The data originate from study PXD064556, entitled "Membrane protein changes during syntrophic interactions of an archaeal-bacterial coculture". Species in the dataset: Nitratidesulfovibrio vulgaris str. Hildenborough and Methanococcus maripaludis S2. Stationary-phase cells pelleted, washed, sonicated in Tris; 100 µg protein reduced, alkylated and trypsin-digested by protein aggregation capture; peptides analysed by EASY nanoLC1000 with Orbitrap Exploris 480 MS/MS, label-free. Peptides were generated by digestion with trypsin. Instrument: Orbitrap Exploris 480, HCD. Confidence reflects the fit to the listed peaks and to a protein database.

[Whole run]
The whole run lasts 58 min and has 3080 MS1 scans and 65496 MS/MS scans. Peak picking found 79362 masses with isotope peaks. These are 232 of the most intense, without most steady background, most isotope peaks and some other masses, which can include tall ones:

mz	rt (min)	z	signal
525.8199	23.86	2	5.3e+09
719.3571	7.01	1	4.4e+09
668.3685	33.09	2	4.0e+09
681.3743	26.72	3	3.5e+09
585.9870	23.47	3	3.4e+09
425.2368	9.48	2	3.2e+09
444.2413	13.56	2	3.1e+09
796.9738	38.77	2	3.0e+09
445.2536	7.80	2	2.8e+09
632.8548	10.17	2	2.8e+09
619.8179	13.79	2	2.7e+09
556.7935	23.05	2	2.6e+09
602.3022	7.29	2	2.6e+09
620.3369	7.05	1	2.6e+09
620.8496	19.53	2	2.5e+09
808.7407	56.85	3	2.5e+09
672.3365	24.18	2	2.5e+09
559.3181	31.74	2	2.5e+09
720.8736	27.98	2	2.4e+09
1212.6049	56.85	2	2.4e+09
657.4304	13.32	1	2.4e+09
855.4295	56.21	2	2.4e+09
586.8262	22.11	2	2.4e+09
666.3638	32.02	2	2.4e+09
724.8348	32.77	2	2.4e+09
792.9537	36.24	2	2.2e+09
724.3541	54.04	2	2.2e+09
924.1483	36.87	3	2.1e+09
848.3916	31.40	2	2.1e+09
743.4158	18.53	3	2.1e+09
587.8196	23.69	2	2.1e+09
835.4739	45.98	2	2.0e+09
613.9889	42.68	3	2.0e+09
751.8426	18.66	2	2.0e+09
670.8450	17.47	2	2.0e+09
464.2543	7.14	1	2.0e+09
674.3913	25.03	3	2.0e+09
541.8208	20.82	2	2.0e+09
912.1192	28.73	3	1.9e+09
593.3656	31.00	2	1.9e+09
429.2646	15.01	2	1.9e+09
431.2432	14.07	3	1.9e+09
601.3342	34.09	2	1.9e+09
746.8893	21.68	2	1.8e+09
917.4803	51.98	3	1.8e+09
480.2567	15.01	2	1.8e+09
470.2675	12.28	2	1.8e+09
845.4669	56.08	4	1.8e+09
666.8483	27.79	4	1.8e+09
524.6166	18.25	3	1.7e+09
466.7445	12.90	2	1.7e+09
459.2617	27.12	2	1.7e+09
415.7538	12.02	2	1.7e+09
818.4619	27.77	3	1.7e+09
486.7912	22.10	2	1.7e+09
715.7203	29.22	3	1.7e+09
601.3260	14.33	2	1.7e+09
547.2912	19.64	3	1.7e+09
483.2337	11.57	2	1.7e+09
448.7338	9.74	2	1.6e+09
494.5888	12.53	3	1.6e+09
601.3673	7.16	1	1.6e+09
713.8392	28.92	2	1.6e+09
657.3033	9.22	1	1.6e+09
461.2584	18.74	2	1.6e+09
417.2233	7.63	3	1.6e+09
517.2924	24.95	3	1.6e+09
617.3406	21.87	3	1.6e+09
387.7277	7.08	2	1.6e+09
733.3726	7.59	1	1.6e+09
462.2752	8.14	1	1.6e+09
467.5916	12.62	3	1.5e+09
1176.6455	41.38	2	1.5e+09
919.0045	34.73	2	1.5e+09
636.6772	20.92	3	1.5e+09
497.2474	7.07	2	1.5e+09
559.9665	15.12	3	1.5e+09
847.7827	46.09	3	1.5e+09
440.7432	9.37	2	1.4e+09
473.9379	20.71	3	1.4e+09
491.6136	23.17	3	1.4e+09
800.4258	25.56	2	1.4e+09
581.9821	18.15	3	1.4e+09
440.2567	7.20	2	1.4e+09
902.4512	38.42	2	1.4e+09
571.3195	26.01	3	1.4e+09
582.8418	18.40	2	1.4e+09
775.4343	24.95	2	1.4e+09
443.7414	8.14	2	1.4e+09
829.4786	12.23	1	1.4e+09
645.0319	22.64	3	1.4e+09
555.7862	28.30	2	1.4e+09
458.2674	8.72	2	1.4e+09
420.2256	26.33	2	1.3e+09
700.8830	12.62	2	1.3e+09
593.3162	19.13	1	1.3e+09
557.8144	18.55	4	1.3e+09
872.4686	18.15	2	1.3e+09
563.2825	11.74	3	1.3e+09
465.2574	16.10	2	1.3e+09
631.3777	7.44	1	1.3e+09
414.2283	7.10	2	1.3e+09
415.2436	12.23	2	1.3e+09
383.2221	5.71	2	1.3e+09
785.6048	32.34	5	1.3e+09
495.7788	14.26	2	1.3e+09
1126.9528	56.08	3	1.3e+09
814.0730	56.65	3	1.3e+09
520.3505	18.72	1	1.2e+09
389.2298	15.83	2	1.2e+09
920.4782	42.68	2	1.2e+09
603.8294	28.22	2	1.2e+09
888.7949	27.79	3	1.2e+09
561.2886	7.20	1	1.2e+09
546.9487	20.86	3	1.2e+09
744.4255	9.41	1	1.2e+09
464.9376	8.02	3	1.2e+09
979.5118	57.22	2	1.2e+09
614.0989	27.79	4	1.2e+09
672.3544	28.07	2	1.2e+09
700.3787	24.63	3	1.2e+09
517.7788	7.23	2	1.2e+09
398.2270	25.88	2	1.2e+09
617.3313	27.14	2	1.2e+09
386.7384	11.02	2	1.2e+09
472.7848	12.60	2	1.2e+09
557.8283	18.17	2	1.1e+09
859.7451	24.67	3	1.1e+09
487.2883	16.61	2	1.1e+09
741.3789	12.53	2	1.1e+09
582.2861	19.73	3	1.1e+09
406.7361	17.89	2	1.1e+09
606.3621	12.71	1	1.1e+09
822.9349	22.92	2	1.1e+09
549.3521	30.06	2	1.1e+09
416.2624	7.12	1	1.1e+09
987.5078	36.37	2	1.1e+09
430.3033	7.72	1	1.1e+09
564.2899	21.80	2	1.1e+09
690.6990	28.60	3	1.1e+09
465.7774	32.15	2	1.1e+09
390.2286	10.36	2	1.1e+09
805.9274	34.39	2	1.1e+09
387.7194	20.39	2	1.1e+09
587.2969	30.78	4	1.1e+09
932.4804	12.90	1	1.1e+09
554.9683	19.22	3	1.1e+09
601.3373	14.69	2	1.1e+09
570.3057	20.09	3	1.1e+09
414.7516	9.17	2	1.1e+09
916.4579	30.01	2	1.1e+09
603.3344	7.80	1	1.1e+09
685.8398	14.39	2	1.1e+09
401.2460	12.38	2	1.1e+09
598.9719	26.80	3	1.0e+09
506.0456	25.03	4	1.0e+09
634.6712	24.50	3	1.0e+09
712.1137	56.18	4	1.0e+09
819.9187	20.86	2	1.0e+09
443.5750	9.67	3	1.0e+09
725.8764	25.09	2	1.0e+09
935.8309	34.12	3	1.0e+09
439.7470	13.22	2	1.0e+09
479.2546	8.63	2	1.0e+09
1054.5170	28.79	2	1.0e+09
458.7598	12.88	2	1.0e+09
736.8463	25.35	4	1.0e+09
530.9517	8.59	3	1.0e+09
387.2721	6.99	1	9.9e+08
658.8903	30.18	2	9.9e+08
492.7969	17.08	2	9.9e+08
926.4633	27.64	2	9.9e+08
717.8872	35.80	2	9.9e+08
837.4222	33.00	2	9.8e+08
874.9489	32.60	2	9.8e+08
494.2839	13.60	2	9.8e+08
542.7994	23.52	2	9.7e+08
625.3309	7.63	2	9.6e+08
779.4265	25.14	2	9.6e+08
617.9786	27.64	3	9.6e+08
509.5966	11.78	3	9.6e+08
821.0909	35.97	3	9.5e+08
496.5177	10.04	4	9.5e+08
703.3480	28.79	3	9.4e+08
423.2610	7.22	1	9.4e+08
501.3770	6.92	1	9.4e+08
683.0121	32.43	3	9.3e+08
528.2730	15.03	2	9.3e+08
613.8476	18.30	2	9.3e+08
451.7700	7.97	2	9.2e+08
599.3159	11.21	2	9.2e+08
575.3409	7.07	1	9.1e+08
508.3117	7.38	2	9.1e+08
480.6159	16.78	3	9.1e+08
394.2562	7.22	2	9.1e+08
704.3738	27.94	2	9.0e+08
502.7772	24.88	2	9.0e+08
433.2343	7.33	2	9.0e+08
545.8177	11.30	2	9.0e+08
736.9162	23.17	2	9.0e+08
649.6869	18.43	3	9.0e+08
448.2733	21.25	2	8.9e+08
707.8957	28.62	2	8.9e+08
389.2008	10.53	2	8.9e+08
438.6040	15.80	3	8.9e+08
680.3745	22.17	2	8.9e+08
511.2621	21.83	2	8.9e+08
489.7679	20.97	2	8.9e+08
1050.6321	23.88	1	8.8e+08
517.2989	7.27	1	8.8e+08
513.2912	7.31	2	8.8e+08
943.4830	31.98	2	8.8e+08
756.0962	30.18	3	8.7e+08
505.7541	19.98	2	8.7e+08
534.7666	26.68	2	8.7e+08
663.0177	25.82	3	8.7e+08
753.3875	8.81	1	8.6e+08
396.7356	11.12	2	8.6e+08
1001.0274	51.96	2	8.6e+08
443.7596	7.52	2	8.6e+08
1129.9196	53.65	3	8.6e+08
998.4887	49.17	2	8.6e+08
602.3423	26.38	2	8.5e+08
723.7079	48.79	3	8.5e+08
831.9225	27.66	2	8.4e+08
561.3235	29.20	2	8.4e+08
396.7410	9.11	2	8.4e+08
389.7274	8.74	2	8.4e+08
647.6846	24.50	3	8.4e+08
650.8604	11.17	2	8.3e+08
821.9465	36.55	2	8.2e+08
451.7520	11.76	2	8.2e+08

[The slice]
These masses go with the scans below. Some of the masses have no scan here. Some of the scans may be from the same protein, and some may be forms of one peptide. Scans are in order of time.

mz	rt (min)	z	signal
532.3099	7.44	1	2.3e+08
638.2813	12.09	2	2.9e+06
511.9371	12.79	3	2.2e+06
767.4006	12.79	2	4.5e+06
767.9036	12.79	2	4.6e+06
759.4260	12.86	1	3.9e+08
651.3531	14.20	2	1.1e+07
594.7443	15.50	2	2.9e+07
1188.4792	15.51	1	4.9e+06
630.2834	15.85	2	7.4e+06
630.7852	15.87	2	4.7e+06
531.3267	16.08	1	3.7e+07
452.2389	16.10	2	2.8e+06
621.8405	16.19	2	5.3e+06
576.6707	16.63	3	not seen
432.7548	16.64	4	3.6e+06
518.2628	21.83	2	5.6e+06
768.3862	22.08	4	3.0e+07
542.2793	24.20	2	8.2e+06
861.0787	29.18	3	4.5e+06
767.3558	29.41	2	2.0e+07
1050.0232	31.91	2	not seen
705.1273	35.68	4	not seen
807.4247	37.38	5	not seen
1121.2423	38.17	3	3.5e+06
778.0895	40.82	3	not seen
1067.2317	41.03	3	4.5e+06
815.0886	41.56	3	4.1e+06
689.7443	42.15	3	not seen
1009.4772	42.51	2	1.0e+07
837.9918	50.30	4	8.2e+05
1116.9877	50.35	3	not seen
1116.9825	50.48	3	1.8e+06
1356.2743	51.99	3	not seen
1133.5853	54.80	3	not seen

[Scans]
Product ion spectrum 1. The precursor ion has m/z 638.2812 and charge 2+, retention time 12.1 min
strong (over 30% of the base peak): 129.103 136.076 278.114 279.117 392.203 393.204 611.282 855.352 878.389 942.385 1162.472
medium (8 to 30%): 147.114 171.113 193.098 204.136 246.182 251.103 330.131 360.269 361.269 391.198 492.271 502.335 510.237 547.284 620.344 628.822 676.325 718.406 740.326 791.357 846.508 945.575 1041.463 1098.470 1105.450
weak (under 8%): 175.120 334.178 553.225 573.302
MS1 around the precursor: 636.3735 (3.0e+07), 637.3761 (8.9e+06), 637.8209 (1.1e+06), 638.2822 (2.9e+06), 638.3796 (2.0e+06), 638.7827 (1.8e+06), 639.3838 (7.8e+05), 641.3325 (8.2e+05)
Annotation:
y1 175.120
y4 510.237
y5 611.282
y6 740.326
y7 855.352
y8 942.385
y9 1105.450
y9++ 553.225
y10 1162.472
b2 171.113
b3 334.178
y5-CH4SO 547.284
y6-CH4SO 676.325
y7-CH4SO 791.357
y8-CH4SO 878.389
y10-CH4SO 1098.470
int. YS 251.103
immonium Y 136.076
Peptide call: IGYSDETTM(+15.99)SR
Conf.: near certain, 99%

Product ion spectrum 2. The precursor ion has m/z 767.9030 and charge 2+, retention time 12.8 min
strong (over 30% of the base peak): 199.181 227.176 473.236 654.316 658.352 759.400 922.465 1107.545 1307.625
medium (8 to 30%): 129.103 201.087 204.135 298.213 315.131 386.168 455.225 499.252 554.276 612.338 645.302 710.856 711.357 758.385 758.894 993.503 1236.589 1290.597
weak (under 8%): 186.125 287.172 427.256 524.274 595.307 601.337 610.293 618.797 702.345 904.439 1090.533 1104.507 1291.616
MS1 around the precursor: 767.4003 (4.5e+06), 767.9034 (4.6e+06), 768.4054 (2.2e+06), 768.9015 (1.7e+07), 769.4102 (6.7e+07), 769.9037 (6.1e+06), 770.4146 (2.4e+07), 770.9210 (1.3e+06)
Annotation:
y2 204.135
y5 473.236
y6 601.337
y7 658.352
y8 759.400
y9 922.465
y10 993.503
y11 1107.545
y11++ 554.276
y12 1236.589
y12++ 618.797
y13 1307.625
y13++ 654.316
y14++ 710.856
b2 227.176
b3 298.213
b4 427.256
b6 612.338
y1-H2O 129.103
y2-H2O 186.125
y5-H2O 455.225
y13-NH3 1290.597
y14-NH3++ 702.345
b5-NH3 524.274
b6-NH3 595.307
a2 199.181
precursor-NH3++ 758.894
int. AE 201.087
int. TGK 287.172
int. AEN 315.131
int. AENA 386.168
y14++ 13C 711.357
Peptide call: IIAENAYTGKPGDGK isolated at M+1
Conf.: near certain, 99%

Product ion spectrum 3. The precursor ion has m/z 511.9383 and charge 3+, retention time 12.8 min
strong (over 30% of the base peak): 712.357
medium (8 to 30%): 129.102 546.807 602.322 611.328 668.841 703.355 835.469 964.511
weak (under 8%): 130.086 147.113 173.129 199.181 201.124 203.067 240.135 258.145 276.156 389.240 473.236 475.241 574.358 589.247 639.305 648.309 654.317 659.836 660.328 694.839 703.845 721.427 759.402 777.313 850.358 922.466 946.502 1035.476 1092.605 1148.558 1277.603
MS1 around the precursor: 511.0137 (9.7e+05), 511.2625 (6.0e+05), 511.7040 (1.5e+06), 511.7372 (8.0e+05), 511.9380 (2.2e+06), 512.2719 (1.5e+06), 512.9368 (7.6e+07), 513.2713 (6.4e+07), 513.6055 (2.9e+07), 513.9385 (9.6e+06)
Annotation:
y1 147.113
y5 473.236
y8 759.402
y9 922.466
y13++ 654.317
y1-H2O 129.102
y1-NH3 130.086
a2 199.181
Peptide call: IIAENAYTGKPGDGK
Conf.: very likely, 90%
Likely also present: ISDEKENFGKLEK, 3+, precursor 512.94. Ions: b2 201.124, y2 276.156, y3 389.240, y5 574.358, y6 721.427, y7 835.469, y8 964.511, y9 1092.605, b10 1148.558

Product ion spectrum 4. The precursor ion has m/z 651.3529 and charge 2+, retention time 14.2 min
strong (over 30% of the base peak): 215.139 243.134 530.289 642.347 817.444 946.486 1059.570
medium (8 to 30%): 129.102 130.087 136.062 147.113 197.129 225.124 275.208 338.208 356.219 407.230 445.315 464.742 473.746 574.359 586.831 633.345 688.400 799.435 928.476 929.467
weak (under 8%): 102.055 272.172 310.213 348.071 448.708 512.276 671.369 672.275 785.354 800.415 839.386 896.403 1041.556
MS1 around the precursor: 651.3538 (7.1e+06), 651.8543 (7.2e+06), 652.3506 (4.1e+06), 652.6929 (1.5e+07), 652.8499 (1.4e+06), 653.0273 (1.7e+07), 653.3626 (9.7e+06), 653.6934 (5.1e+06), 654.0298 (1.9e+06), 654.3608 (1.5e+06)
Annotation:
y1 147.113
y9 1059.570
y9++ 530.289
y10++ 586.831
b2 243.134
b8 928.476
b8++ 464.742
b9 1041.556
y1-H2O 129.102
y1-NH3 130.087
b2-H2O 225.124
b9-H2O++ 512.276
a1 102.055
a2 215.139
precursor-H2O++ 642.347
Peptide call: EIGELKEEINK
Conf.: likely, 80%
Other possibilities: something unlisted [long shot, 20%]

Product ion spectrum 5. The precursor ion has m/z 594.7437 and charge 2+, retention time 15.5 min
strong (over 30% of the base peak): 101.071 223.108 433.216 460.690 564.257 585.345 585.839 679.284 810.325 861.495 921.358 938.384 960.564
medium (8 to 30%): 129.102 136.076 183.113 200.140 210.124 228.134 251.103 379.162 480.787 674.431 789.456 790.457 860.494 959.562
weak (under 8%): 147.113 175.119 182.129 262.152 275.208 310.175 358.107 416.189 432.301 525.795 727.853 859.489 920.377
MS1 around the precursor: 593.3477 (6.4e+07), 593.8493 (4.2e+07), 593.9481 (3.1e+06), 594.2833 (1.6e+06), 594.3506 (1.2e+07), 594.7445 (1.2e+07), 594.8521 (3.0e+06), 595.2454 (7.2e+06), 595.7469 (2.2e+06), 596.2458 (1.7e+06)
Annotation:
y1 175.119
y2 262.152
y4 433.216
y5 564.257
y6 679.284
y7 810.325
y8 938.384
b2 251.103
b3 379.162
y4-NH3 416.189
y8-H2O 920.377
y8-NH3 921.358
y8-H2O++ 460.690
a2 223.108
immonium Q 101.071
immonium Y 136.076
Peptide call: SYQMDMGNSR
Conf.: near certain, 99%

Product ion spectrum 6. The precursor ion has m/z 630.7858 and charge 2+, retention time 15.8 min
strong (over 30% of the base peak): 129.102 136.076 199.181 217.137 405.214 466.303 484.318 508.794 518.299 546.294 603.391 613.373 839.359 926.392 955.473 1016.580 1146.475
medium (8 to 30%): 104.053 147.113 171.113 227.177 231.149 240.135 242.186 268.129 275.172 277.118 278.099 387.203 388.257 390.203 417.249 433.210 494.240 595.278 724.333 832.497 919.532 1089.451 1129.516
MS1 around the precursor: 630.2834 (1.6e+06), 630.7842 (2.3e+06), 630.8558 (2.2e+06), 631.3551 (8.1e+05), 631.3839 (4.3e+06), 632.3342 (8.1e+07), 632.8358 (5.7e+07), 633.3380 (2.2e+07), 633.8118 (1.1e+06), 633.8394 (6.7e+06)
Annotation:
y4 494.240
y6 724.333
y7 839.359
y8 926.392
y9 1089.451
y10 1146.475
b2 171.113
immonium M 104.053
immonium Y 136.076
Peptide call: IGYSDETTMSR isolated at M+1
Conf.: near certain, 99%

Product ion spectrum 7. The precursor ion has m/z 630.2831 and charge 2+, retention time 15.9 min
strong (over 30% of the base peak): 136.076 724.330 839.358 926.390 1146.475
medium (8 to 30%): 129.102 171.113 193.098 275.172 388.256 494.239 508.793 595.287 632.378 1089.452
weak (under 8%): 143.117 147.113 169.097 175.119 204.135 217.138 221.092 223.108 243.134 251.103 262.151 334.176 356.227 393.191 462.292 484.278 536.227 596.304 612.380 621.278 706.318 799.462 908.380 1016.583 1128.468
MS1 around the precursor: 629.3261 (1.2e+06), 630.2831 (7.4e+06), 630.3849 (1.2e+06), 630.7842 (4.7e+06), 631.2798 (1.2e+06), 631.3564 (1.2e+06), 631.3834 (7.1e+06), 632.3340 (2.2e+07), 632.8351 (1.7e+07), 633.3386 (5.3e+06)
Against scan 1, this peptide measures about 16.00 Da lighter. The peaks in common include that scan's b2, b3 and y1. Moved by the same mass: that scan's y4 to 494.239, y5 to 595.287, y6 to 724.330, y7 to 839.358, y8 to 926.390.
Annotation:
y1 175.119
y2 262.151
y3 393.191
y4 494.239
y5 595.287
y6 724.330
y7 839.358
y8 926.390
y9 1089.452
y10 1146.475
b2 171.113
b3 334.176
y6-H2O 706.318
y8-H2O 908.380
y10-H2O 1128.468
a2 143.117
precursor-H2O++ 621.278
int. GY-CO 193.098
int. GY 221.092
int. YS-CO 223.108
int. YS 251.103
immonium Y 136.076
Peptide call: IGYSDETTMSR
Conf.: near certain, 99%

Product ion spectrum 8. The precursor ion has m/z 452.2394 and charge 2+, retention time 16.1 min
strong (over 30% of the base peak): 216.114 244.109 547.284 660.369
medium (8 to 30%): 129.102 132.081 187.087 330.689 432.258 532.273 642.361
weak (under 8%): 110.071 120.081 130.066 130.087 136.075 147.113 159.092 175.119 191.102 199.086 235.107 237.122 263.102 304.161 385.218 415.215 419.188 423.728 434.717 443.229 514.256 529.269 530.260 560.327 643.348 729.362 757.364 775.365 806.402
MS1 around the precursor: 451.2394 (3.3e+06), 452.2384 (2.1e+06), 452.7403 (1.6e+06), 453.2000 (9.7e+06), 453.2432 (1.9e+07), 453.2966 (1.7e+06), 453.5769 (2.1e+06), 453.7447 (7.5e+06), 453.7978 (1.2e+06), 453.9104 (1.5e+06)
Annotation:
y1 147.113
y3 432.258
y4 547.284
y5 660.369
y5++ 330.689
y6++ 423.728
b2 244.109
b6 757.364
y1-H2O 129.102
y1-NH3 130.087
y4-H2O 529.269
y4-NH3 530.260
y5-H2O 642.361
y5-NH3 643.348
y6-NH3++ 415.215
a2 216.114
precursor-H2O++ 443.229
int. LDR 385.218
immonium W 159.092
Peptide call: GWLDREK
Conf.: near certain, 99%

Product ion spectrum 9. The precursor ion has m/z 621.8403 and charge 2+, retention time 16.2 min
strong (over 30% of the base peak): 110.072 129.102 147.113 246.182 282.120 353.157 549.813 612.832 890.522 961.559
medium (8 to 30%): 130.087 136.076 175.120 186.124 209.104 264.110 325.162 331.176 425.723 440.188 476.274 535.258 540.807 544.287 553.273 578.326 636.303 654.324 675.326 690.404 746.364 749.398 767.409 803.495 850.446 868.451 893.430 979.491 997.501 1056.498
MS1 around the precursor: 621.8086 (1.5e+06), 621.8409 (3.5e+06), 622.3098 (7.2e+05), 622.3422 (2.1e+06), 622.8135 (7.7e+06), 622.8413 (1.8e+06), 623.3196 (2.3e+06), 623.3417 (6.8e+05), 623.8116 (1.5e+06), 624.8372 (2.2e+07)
Annotation:
y1 147.113
y2 246.182
y4 476.274
y6 690.404
y7 803.495
y8 890.522
y9 961.559
y10++ 549.813
y11++ 578.326
b3 282.120
b4 353.157
b5 440.188
b6 553.273
b7 654.324
b8 767.409
b9 868.451
b10 997.501
y1-H2O 129.102
y1-NH3 130.087
y10-H2O++ 540.807
b3-H2O 264.110
b6-H2O 535.258
b7-H2O 636.303
b8-H2O 749.398
b9-H2O 850.446
b9-H2O++ 425.723
b10-H2O 979.491
a4 325.162
precursor-H2O++ 612.832
int. HA 209.104
immonium H 110.072
Peptide call: SGHASLTLTEVK
Conf.: near certain, 99%

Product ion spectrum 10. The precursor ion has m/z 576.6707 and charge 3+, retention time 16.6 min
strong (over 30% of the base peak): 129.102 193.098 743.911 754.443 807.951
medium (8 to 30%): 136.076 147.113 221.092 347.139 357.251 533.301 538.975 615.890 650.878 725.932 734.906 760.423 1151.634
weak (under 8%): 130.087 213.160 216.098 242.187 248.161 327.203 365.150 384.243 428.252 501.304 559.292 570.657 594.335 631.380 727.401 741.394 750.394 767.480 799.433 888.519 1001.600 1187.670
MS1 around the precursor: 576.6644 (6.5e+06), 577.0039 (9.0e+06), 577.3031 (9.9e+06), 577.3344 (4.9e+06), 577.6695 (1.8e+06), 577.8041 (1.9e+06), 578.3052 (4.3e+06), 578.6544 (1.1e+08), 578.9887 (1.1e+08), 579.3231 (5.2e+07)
Annotation:
y1 147.113
y5 631.380
y6 760.423
y7 888.519
y8 1001.600
y8++ 501.304
y10 1187.670
y10++ 594.335
y11++ 650.878
y13++ 743.911
y14++ 807.951
y14+++ 538.975
b2 242.187
b4 428.252
b7 727.401
y1-H2O 129.102
y1-NH3 130.087
y13-H2O++ 734.906
Peptide call: IKGEIGELKEEINKK
Conf.: near certain, 99%

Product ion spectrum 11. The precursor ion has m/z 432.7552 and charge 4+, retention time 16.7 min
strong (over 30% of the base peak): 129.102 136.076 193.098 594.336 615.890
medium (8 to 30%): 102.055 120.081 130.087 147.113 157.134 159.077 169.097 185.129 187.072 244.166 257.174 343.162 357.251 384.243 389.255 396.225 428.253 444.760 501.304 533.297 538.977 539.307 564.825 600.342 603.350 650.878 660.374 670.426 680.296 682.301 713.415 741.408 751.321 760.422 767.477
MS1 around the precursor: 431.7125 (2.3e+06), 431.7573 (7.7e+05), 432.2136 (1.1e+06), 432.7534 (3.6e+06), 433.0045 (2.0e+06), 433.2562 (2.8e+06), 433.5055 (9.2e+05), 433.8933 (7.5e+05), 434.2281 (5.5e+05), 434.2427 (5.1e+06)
Same neutral mass as scan 10, in a different charge state and at about the same time. The peaks in common include scan 10's b4, y1, y6, y8++, y10++, y11++ and y14+++.
Annotation:
y1 147.113
y3 389.255
y6 760.422
y7++ 444.760
y8++ 501.304
y10++ 594.336
y11++ 650.878
y14+++ 538.977
b4 428.253
y1-H2O 129.102
y1-NH3 130.087
immonium E 102.055
y14+++ 13C 539.307
Peptide call: IKGEIGELKEEINKK
Conf.: near certain, 99%

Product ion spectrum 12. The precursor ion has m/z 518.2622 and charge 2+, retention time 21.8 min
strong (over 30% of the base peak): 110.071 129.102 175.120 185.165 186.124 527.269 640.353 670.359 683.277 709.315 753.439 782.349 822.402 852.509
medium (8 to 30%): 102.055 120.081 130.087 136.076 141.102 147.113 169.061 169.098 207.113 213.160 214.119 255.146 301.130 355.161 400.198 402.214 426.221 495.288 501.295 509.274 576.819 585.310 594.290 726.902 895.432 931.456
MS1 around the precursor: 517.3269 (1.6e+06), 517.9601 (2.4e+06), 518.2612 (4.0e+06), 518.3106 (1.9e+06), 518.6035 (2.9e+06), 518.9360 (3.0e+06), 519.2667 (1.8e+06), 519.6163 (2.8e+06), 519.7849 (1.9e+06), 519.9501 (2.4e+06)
Annotation:
y1 147.113
y5 594.290
y6 709.315
y6++ 355.161
y7 822.402
b2 214.119
y1-H2O 129.102
y1-NH3 130.087
a2 186.124
immonium E 102.055
immonium F 120.081
Peptide call: NVLDENGFK
Conf.: near certain, 99%
Likely also present: EGDVYHVLLTNHR, 3+, precursor 518.27. Ions: y1 175.120, y3 426.221, y4 527.269, y5 640.353, y6 753.439, y7 852.509

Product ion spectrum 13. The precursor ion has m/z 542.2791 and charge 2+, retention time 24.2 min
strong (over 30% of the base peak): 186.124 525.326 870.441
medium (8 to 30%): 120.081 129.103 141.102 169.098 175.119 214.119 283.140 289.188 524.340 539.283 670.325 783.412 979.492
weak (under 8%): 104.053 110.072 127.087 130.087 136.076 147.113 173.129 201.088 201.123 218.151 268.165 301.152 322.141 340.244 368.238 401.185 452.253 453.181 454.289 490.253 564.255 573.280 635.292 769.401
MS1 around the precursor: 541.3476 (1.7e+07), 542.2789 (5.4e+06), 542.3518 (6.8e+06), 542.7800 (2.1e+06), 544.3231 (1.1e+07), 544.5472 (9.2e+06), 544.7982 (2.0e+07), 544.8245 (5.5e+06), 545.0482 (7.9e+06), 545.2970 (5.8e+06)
Annotation:
y1 147.113
y2 218.151
y3 289.188
y4 452.253
y5 539.283
y6 670.325
y7 783.412
y8 870.441
b2 214.119
b3 301.152
y1-H2O 129.103
y1-NH3 130.087
y2-NH3 201.123
b3-H2O 283.140
a2 186.124
int. SYA 322.141
int. MSYA 453.181
immonium M 104.053
immonium Y 136.076
Peptide call: NVSIMSYAAK
Conf.: near certain, 99%

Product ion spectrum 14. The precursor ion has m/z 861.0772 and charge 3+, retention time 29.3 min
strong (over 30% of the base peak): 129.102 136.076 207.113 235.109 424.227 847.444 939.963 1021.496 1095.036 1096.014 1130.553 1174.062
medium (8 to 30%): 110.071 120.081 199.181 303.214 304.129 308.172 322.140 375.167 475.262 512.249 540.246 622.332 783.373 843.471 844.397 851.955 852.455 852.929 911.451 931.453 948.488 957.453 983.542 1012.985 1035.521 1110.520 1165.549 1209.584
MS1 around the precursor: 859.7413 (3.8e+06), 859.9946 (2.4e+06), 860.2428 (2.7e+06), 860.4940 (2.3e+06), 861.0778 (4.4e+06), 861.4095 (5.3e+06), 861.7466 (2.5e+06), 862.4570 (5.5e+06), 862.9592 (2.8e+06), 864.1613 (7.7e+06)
Annotation:
y2 303.214
y4 475.262
y5 622.332
y7 847.444
y7++ 424.227
y8 948.488
y9 1035.521
y16++ 911.451
y17++ 939.963
y18++ 1021.496
y19++ 1095.036
y20++ 1130.553
y21++ 1174.062
y22++ 1209.584
b2 235.109
b3 322.140
b5 540.246
y1-H2O 129.102
y8-NH3 931.453
y18-NH3++ 1012.985
y21-NH3++ 1165.549
b3-H2O 304.129
b4-H2O 375.167
a2 207.113
a5 512.249
immonium F 120.081
immonium Y 136.076
Peptide call: YASAFYGPFRDAAESTPQFGDRK
Conf.: near certain, 99%

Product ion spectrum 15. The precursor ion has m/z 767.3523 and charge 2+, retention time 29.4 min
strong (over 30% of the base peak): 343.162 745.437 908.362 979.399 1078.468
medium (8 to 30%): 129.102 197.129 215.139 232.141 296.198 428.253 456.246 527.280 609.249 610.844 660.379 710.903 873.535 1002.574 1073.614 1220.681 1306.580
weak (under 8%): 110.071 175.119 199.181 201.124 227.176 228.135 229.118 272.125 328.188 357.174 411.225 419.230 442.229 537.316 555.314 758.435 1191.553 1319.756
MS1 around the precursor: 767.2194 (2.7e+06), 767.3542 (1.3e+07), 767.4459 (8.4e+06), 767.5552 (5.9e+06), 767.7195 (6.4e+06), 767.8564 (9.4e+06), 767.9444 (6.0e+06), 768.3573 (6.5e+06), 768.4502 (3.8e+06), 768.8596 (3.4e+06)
Annotation:
y1 175.119
y2 232.141
y5 609.249
y8 908.362
y9 979.399
y10 1078.468
y11 1191.553
y12 1306.580
b3 228.135
b4 343.162
b5 456.246
b6 555.314
a5 428.253
int. DI-CO 201.124
int. DI 229.118
int. GVD 272.125
int. VDI 328.188
Peptide call: AGVDIVAPSDMMDGR
Conf.: very likely, 90%
Likely also present: ITVFAEKPGFVIGR, 2+, precursor 767.45. Ions: b2 215.139, y7 745.437, y8 873.535, y9 1002.574, y10 1073.614, y11 1220.681, y12 1319.756

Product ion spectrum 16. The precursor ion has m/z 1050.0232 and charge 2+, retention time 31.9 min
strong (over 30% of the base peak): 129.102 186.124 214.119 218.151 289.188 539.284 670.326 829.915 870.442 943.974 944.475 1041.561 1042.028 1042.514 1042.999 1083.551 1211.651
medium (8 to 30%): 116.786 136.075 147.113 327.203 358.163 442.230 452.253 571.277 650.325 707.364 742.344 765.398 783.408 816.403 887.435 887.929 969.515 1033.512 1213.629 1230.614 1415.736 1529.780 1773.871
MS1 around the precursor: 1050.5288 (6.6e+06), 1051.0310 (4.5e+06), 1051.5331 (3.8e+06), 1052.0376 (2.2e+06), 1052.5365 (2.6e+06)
Annotation:
y1 147.113
y2 218.151
y3 289.188
y4 452.253
y5 539.284
b2 214.119
b3 327.203
b4 442.230
b5 571.277
b7 742.344
b13++ 707.364
y1-H2O 129.102
a2 186.124
int. LDE 358.163
immonium Y 136.075
Peptide call: NVLDENGFKN(-17.03)VSIM(+15.99)SYAAK
Conf.: long shot, 20%
Other possibilities: NVLDEN(-17.03)GFKNVSIM(+15.99)SYAAK [long shot, 5%]; something unlisted [likely, 75%]

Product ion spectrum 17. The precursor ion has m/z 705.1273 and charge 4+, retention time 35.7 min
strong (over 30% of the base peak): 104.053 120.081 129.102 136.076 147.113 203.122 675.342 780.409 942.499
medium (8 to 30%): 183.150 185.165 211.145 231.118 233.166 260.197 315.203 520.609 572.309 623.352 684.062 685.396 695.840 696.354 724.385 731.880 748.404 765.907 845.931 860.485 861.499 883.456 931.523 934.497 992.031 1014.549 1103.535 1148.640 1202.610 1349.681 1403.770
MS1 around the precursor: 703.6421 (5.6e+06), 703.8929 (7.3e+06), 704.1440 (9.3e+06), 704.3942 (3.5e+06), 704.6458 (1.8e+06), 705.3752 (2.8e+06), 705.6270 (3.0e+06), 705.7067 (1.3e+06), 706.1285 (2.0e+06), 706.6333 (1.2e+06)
Annotation:
y1 147.113
y9 1103.535
y10 1202.610
y11 1349.681
y11++ 675.342
y12++ 731.880
y13++ 780.409
y13+++ 520.609
y14++ 845.931
b9 1014.549
y1-H2O 129.102
b8-H2O 883.456
int. PIFVD 572.309
immonium M 104.053
immonium F 120.081
Peptide call: ETVLTKNDLIMPIFVDENLKNNEK
Conf.: very likely, 90%

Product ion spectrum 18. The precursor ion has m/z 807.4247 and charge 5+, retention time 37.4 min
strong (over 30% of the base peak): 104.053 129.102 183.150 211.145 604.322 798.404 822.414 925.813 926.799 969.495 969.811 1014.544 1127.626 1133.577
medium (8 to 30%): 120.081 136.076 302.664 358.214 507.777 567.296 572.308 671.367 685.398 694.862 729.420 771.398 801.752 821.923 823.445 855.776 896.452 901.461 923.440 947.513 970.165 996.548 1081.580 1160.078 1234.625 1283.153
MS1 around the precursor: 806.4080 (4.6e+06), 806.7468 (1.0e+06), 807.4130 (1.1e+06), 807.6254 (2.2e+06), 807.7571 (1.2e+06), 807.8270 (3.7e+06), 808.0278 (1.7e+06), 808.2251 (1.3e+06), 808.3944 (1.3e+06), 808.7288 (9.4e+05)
Against scan 17, the neutral mass is about 1215.61 Da heavier. The peaks in common include scan 17's b9. Moved by the same mass, divided by the ion's charge: that scan's y11++ to 1283.153 (y22++ here), y13+++ to 925.813 (y24+++ here).
Annotation:
y5 604.322
y5++ 302.664
y8 923.440
y10 1133.577
y10++ 567.296
y11 1234.625
y20++ 1160.078
y22++ 1283.153
y22+++ 855.776
y24+++ 925.813
y25+++ 969.495
b8 901.461
b9 1014.544
b9++ 507.777
b10 1127.626
b9-H2O 996.548
int. PI-CO 183.150
int. PI 211.145
int. LIM 358.214
int. PIFVD 572.308
immonium M 104.053
immonium F 120.081
Peptide call: ETVLTKNDLIMPIFVDENLKNNEKTPITSMPGQFR
Conf.: very likely, 90%

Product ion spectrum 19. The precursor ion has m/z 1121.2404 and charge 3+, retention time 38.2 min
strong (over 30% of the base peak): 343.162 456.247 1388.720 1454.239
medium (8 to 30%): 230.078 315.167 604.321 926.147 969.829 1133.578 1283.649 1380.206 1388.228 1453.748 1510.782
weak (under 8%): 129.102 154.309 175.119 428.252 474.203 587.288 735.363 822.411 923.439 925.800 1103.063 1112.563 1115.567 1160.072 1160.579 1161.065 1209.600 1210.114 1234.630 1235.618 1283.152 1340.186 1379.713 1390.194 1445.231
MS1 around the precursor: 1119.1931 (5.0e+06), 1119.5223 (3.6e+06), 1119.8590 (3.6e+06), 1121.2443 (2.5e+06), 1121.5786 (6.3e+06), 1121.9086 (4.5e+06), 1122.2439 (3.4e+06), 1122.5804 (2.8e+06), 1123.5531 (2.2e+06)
Against scan 18, the neutral mass is about 671.39 Da lighter. Recurring here: scan 18's y5, y8, y10, y11, y20++ and y22++. Moved by the same mass: that scan's b8 to 230.078 (b2 here), b9 to 343.162 (b3 here), b10 to 456.247 (b4 here).
Annotation:
y1 175.119
y5 604.321
y6 735.363
y8 923.439
y10 1133.578
y11 1234.630
y20++ 1160.072
y21++ 1209.600
y22++ 1283.152
y24++ 1388.228
y25++ 1453.748
b2 230.078
b3 343.162
b4 456.247
b5 587.288
b24++ 1379.713
y25-NH3++ 1445.231
a3 315.167
a4 428.252
precursor-NH3+++ 1115.567
y20++ 13C 1160.579
y22++ 13C 1283.649
b24++ 13C 1380.206
Peptide call: NDLIMPIFVDENLKNNEKTPITSMPGQFR
Conf.: very likely, 90%

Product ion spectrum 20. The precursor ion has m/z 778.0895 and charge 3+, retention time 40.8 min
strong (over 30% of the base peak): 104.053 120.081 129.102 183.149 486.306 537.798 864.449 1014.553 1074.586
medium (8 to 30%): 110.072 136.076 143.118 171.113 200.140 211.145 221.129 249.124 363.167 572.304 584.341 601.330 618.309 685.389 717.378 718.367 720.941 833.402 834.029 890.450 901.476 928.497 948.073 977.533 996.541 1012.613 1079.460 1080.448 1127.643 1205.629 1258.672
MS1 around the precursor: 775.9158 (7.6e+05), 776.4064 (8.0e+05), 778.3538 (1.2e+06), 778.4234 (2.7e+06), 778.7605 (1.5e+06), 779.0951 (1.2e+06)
Against scan 17, this peptide measures about 485.23 Da lighter. The peaks in common include that scan's b9. Moved by the same mass, divided by the ion's charge: scan 17's y9 to 618.309 (y5 here), y10 to 717.378 (y6 here), y11 to 864.449 (y7 here), y13++ to 537.798 (y9++ here).
Annotation:
y5 618.309
y6 717.378
y7 864.449
y8 977.533
y9 1074.586
y9++ 537.798
y10 1205.629
b8 901.476
b9 1014.553
b10 1127.643
b11 1258.672
y1-H2O 129.102
b9-H2O 996.541
int. PI-CO 183.149
int. PI 211.145
immonium M 104.053
immonium F 120.081
Peptide call: ETVLTKNDLIMPIFVDENLK
Conf.: very likely, 90%

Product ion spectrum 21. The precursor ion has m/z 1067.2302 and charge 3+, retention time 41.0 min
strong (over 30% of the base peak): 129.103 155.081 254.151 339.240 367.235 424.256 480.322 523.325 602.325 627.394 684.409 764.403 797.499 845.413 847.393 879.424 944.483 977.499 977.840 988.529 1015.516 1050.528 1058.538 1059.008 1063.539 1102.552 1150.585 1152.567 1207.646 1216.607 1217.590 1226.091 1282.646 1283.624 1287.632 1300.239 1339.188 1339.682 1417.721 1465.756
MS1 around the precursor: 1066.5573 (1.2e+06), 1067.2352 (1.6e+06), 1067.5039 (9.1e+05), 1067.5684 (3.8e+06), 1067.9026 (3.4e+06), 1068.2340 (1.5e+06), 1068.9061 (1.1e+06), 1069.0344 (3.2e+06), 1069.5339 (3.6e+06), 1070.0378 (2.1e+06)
Annotation:
y6 602.325
y8 845.413
y9 944.483
y10 1015.516
y11 1102.552
y12 1216.607
y13 1287.632
y22++ 1152.567
y23++ 1226.091
y24++ 1282.646
y25++ 1339.188
y28++ 1465.756
y28+++ 977.499
b4 367.235
b5 424.256
b6 523.325
y1-H2O 129.103
y20-NH3++ 1059.008
y23-NH3++ 1217.590
a4 339.240
int. PG 155.081
int. GVP 254.151
int. PGVIL 480.322
y28+++ 13C 977.840
y25++ 13C 1339.682
Peptide call: LGVPGVILFGIPTEKDEFANSAVNENGGVQK
Conf.: very likely, 90%

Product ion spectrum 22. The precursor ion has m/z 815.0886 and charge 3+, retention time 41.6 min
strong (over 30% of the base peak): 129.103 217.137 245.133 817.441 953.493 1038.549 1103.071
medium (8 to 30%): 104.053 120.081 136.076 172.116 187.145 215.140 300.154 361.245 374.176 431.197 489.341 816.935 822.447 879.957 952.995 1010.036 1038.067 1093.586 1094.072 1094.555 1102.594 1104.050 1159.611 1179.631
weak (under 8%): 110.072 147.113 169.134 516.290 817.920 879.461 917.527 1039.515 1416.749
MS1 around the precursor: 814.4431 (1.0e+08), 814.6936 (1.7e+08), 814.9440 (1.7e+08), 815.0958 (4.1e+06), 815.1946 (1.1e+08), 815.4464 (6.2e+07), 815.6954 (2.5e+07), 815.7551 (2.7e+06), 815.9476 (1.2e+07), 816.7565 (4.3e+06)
Annotation: none
Peptide call: no confident match

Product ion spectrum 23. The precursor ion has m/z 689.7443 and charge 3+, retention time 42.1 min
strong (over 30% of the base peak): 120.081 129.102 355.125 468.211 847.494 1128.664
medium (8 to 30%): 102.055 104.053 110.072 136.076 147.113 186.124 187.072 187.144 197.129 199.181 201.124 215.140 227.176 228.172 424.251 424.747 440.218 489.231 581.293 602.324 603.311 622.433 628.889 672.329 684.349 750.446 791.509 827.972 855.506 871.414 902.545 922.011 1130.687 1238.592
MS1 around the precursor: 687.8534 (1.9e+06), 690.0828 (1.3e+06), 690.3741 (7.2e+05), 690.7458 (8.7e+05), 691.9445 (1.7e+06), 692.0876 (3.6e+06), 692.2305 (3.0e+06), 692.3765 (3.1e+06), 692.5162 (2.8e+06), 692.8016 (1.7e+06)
Annotation:
y1 147.113
y6 750.446
y7 847.494
y7++ 424.251
y10 1128.664
y11++ 628.889
y14++ 791.509
b2 187.072
y1-H2O 129.102
y2-H2O 228.172
b4-H2O 355.125
b5-H2O 468.211
b6-H2O 581.293
a1 102.055
int. LI-CO 199.181
int. LI 227.176
int. PYLDI 602.324
immonium Y 136.076
Peptide call: EGADLILVKPALPYLDIVK
Conf.: very likely, 90%

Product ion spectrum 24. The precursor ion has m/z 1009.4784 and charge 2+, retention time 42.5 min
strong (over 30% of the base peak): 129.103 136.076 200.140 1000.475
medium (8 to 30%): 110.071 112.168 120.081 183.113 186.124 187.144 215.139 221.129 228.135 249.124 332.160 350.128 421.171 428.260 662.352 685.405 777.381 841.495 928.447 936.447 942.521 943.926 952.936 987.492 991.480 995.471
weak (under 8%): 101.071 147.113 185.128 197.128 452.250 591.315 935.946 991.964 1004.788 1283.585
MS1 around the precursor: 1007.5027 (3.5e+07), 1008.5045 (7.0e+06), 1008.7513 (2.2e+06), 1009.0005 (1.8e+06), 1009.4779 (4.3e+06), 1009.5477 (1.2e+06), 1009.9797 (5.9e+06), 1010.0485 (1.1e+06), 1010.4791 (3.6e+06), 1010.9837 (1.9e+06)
Annotation: none
Peptide call: no confident match

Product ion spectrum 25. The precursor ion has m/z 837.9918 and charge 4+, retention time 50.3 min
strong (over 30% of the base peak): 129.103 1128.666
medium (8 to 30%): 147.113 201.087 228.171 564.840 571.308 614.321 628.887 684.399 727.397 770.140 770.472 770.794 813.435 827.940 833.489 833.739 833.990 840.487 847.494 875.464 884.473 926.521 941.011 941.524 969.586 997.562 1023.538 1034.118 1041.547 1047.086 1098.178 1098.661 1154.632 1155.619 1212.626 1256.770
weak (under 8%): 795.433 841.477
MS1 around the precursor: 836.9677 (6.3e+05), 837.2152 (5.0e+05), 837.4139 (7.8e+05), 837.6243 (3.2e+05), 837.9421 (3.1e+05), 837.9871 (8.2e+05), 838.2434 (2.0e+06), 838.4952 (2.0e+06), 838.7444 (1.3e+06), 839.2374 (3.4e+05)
Compared with scan 23, this peptide measures about 1281.73 Da heavier. Recurring here: that scan's y1, y7, y10 and y11++.
Annotation:
y1 147.113
y7 847.494
y10 1128.666
y10++ 564.840
y11 1256.770
y11++ 628.887
y18++ 969.586
y19++ 1034.118
y20++ 1098.178
y21+++ 770.140
b2 201.087
b5 571.308
b6 684.399
b7 813.435
b8 926.521
b9 1041.547
b10 1154.632
b15++ 827.940
b16++ 884.473
b17++ 941.011
b18++ 997.562
b19++ 1047.086
y1-H2O 129.103
y2-H2O 228.171
b7-H2O 795.433
b9-H2O 1023.538
b16-H2O++ 875.464
precursor-H2O++++ 833.489
precursor-NH3++++ 833.739
y21+++ 13C 770.472
precursor-NH3++++ 13C 833.990
Peptide call: EAIKEIELDIKEGADLILVKPALPYLDIVK
Conf.: near certain, 99%

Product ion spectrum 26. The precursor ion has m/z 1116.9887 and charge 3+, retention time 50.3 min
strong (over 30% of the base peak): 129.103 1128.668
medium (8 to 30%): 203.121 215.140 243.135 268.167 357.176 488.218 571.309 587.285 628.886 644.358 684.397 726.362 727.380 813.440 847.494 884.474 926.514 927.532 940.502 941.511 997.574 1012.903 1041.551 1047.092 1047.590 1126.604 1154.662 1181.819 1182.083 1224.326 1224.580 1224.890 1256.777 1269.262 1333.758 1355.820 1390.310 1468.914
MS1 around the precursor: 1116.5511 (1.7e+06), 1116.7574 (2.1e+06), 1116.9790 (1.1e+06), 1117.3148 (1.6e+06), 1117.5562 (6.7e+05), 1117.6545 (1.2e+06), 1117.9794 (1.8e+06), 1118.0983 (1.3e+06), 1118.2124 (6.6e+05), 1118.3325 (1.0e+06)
The same neutral mass as scan 25, at another charge and at about the same time. Recurring here: scan 25's b8, b9, b16++, b19++, y7, y10, y11 and y11++.
Annotation:
y7 847.494
y10 1128.668
y11 1256.777
y11++ 628.886
y12 1355.820
y13 1468.914
b5 571.309
b6 684.397
b7 813.440
b8 926.514
b9 1041.551
b16++ 884.474
b19++ 1047.092
y1-H2O 129.103
int. GADL 357.176
b19++ 13C 1047.590
Peptide call: EAIKEIELDIKEGADLILVKPALPYLDIVK
Conf.: very likely, 90%

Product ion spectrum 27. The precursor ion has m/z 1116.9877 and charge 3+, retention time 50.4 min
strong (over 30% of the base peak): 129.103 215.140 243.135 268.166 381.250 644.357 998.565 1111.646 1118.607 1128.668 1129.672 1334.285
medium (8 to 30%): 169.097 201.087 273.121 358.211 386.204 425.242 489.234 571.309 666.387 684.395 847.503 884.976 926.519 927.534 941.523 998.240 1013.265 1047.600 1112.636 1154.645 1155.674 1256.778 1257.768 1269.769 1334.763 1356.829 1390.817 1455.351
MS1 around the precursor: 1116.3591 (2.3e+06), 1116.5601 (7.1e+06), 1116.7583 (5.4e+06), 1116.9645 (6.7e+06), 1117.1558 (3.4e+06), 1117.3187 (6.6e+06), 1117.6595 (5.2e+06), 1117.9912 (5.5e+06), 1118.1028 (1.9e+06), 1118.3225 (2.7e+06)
Same precursor as scan 26 and at about the same time. Recurring here: scan 26's b5, b6, b8, y7, y10 and y11.
Annotation:
y7 847.503
y10 1128.668
y11 1256.778
b2 201.087
b5 571.309
b6 684.395
b8 926.519
b10 1154.645
y1-H2O 129.103
y10-NH3 1111.646
b4-NH3 425.242
b6-H2O 666.387
int. KEGA 386.204
int. PYLD 489.234
y10 13C 1129.672
Peptide call: EAIKEIELDIKEGADLILVKPALPYLDIVK
Conf.: very likely, 90%

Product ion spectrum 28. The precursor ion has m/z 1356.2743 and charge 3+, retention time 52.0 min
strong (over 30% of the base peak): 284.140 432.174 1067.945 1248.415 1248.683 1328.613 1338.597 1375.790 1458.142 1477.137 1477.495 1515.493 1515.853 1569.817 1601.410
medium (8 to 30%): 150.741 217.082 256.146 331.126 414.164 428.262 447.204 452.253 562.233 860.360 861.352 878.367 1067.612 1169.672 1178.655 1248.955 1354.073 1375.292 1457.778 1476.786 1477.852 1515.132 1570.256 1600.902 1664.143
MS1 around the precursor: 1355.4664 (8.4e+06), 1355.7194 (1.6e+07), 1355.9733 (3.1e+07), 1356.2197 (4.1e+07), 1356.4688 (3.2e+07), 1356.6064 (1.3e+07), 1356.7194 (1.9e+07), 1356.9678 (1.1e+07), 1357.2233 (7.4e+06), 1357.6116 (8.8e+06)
Annotation: none
Peptide call: not identified

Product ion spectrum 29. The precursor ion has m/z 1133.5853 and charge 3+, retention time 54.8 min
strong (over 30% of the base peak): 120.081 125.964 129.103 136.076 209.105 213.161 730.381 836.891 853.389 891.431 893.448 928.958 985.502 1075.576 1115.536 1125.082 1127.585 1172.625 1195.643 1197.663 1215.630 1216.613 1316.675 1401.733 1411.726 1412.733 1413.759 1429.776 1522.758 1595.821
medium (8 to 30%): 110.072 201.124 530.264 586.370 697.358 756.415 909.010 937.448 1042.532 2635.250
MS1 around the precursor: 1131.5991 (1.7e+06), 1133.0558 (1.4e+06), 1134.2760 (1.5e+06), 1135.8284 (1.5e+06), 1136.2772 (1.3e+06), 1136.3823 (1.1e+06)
Annotation: none
Peptide call: not identified

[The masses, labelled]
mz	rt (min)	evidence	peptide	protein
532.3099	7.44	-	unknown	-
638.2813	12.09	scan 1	IGYSDETTM(+15.99)SR	Uncharacterized protein (Q6LYM6)
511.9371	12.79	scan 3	IIAENAYTGKPGDGK	glnK2
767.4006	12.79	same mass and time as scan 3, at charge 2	IIAENAYTGKPGDGK	glnK2
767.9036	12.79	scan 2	IIAENAYTGKPGDGK isolated at M+1	glnK2
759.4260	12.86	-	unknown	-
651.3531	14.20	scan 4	EIGELKEEINK (uncertain)	Uncharacterized protein (Q6LYM6), if the peptide is right
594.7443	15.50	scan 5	SYQMDMGNSR	hemB
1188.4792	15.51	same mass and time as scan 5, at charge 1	SYQMDMGNSR	hemB
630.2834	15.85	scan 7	IGYSDETTMSR	Uncharacterized protein (Q6LYM6)
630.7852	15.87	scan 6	IGYSDETTMSR isolated at M+1	Uncharacterized protein (Q6LYM6)
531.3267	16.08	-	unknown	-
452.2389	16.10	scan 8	GWLDREK	hemB
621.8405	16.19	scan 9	SGHASLTLTEVK	glnK2
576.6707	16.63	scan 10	IKGEIGELKEEINKK	Uncharacterized protein (Q6LYM6)
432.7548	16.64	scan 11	IKGEIGELKEEINKK	Uncharacterized protein (Q6LYM6)
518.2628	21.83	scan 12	NVLDENGFK	hemB
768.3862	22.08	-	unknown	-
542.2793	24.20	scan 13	NVSIMSYAAK	hemB
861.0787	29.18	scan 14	YASAFYGPFRDAAESTPQFGDRK	hemB
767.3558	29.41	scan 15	AGVDIVAPSDMMDGR	hemB
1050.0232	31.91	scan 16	NVLDENGFKN(-17.03)VSIM(+15.99)SYAAK (only a guess)	hemB, if the peptide is right
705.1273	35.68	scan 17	ETVLTKNDLIMPIFVDENLKNNEK	hemB
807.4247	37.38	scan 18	ETVLTKNDLIMPIFVDENLKNNEKTPITSMPGQFR	hemB
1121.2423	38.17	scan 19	NDLIMPIFVDENLKNNEKTPITSMPGQFR	hemB
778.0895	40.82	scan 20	ETVLTKNDLIMPIFVDENLK	hemB
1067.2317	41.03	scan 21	LGVPGVILFGIPTEKDEFANSAVNENGGVQK	hemB
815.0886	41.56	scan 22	unknown	-
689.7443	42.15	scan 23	EGADLILVKPALPYLDIVK	hemB
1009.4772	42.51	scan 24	unknown	-
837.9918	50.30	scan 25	EAIKEIELDIKEGADLILVKPALPYLDIVK	hemB
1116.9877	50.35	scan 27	EAIKEIELDIKEGADLILVKPALPYLDIVK	hemB
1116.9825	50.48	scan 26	EAIKEIELDIKEGADLILVKPALPYLDIVK	hemB
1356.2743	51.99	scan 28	unknown	-
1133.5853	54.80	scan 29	unknown	-

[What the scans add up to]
- Scans 1, 6, 7, 10 and 11: 2 peptides of Uncharacterized protein (MMP0964, Q6LYM6). These scans cover residues 10-35 of its 85 residues. Scan 4 may belong here too.
- Scans 2, 3 and 9: 2 peptides of Nitrogen regulatory protein P-II (glnK2, Q6M150). These scans cover residues 23-34 and 76-90 of its 112 residues.
- Scans 5, 8, 12, 13, 14, 15, 17, 18, 19, 20, 21, 23, 25, 26 and 27: 13 peptides of Delta-aminolevulinic acid dehydratase (hemB, Q6LXT9). These scans cover residues 20-54, 70-100, 157-171, 177-258 and 287-293 of its 322 residues. Scan 16 may belong here too.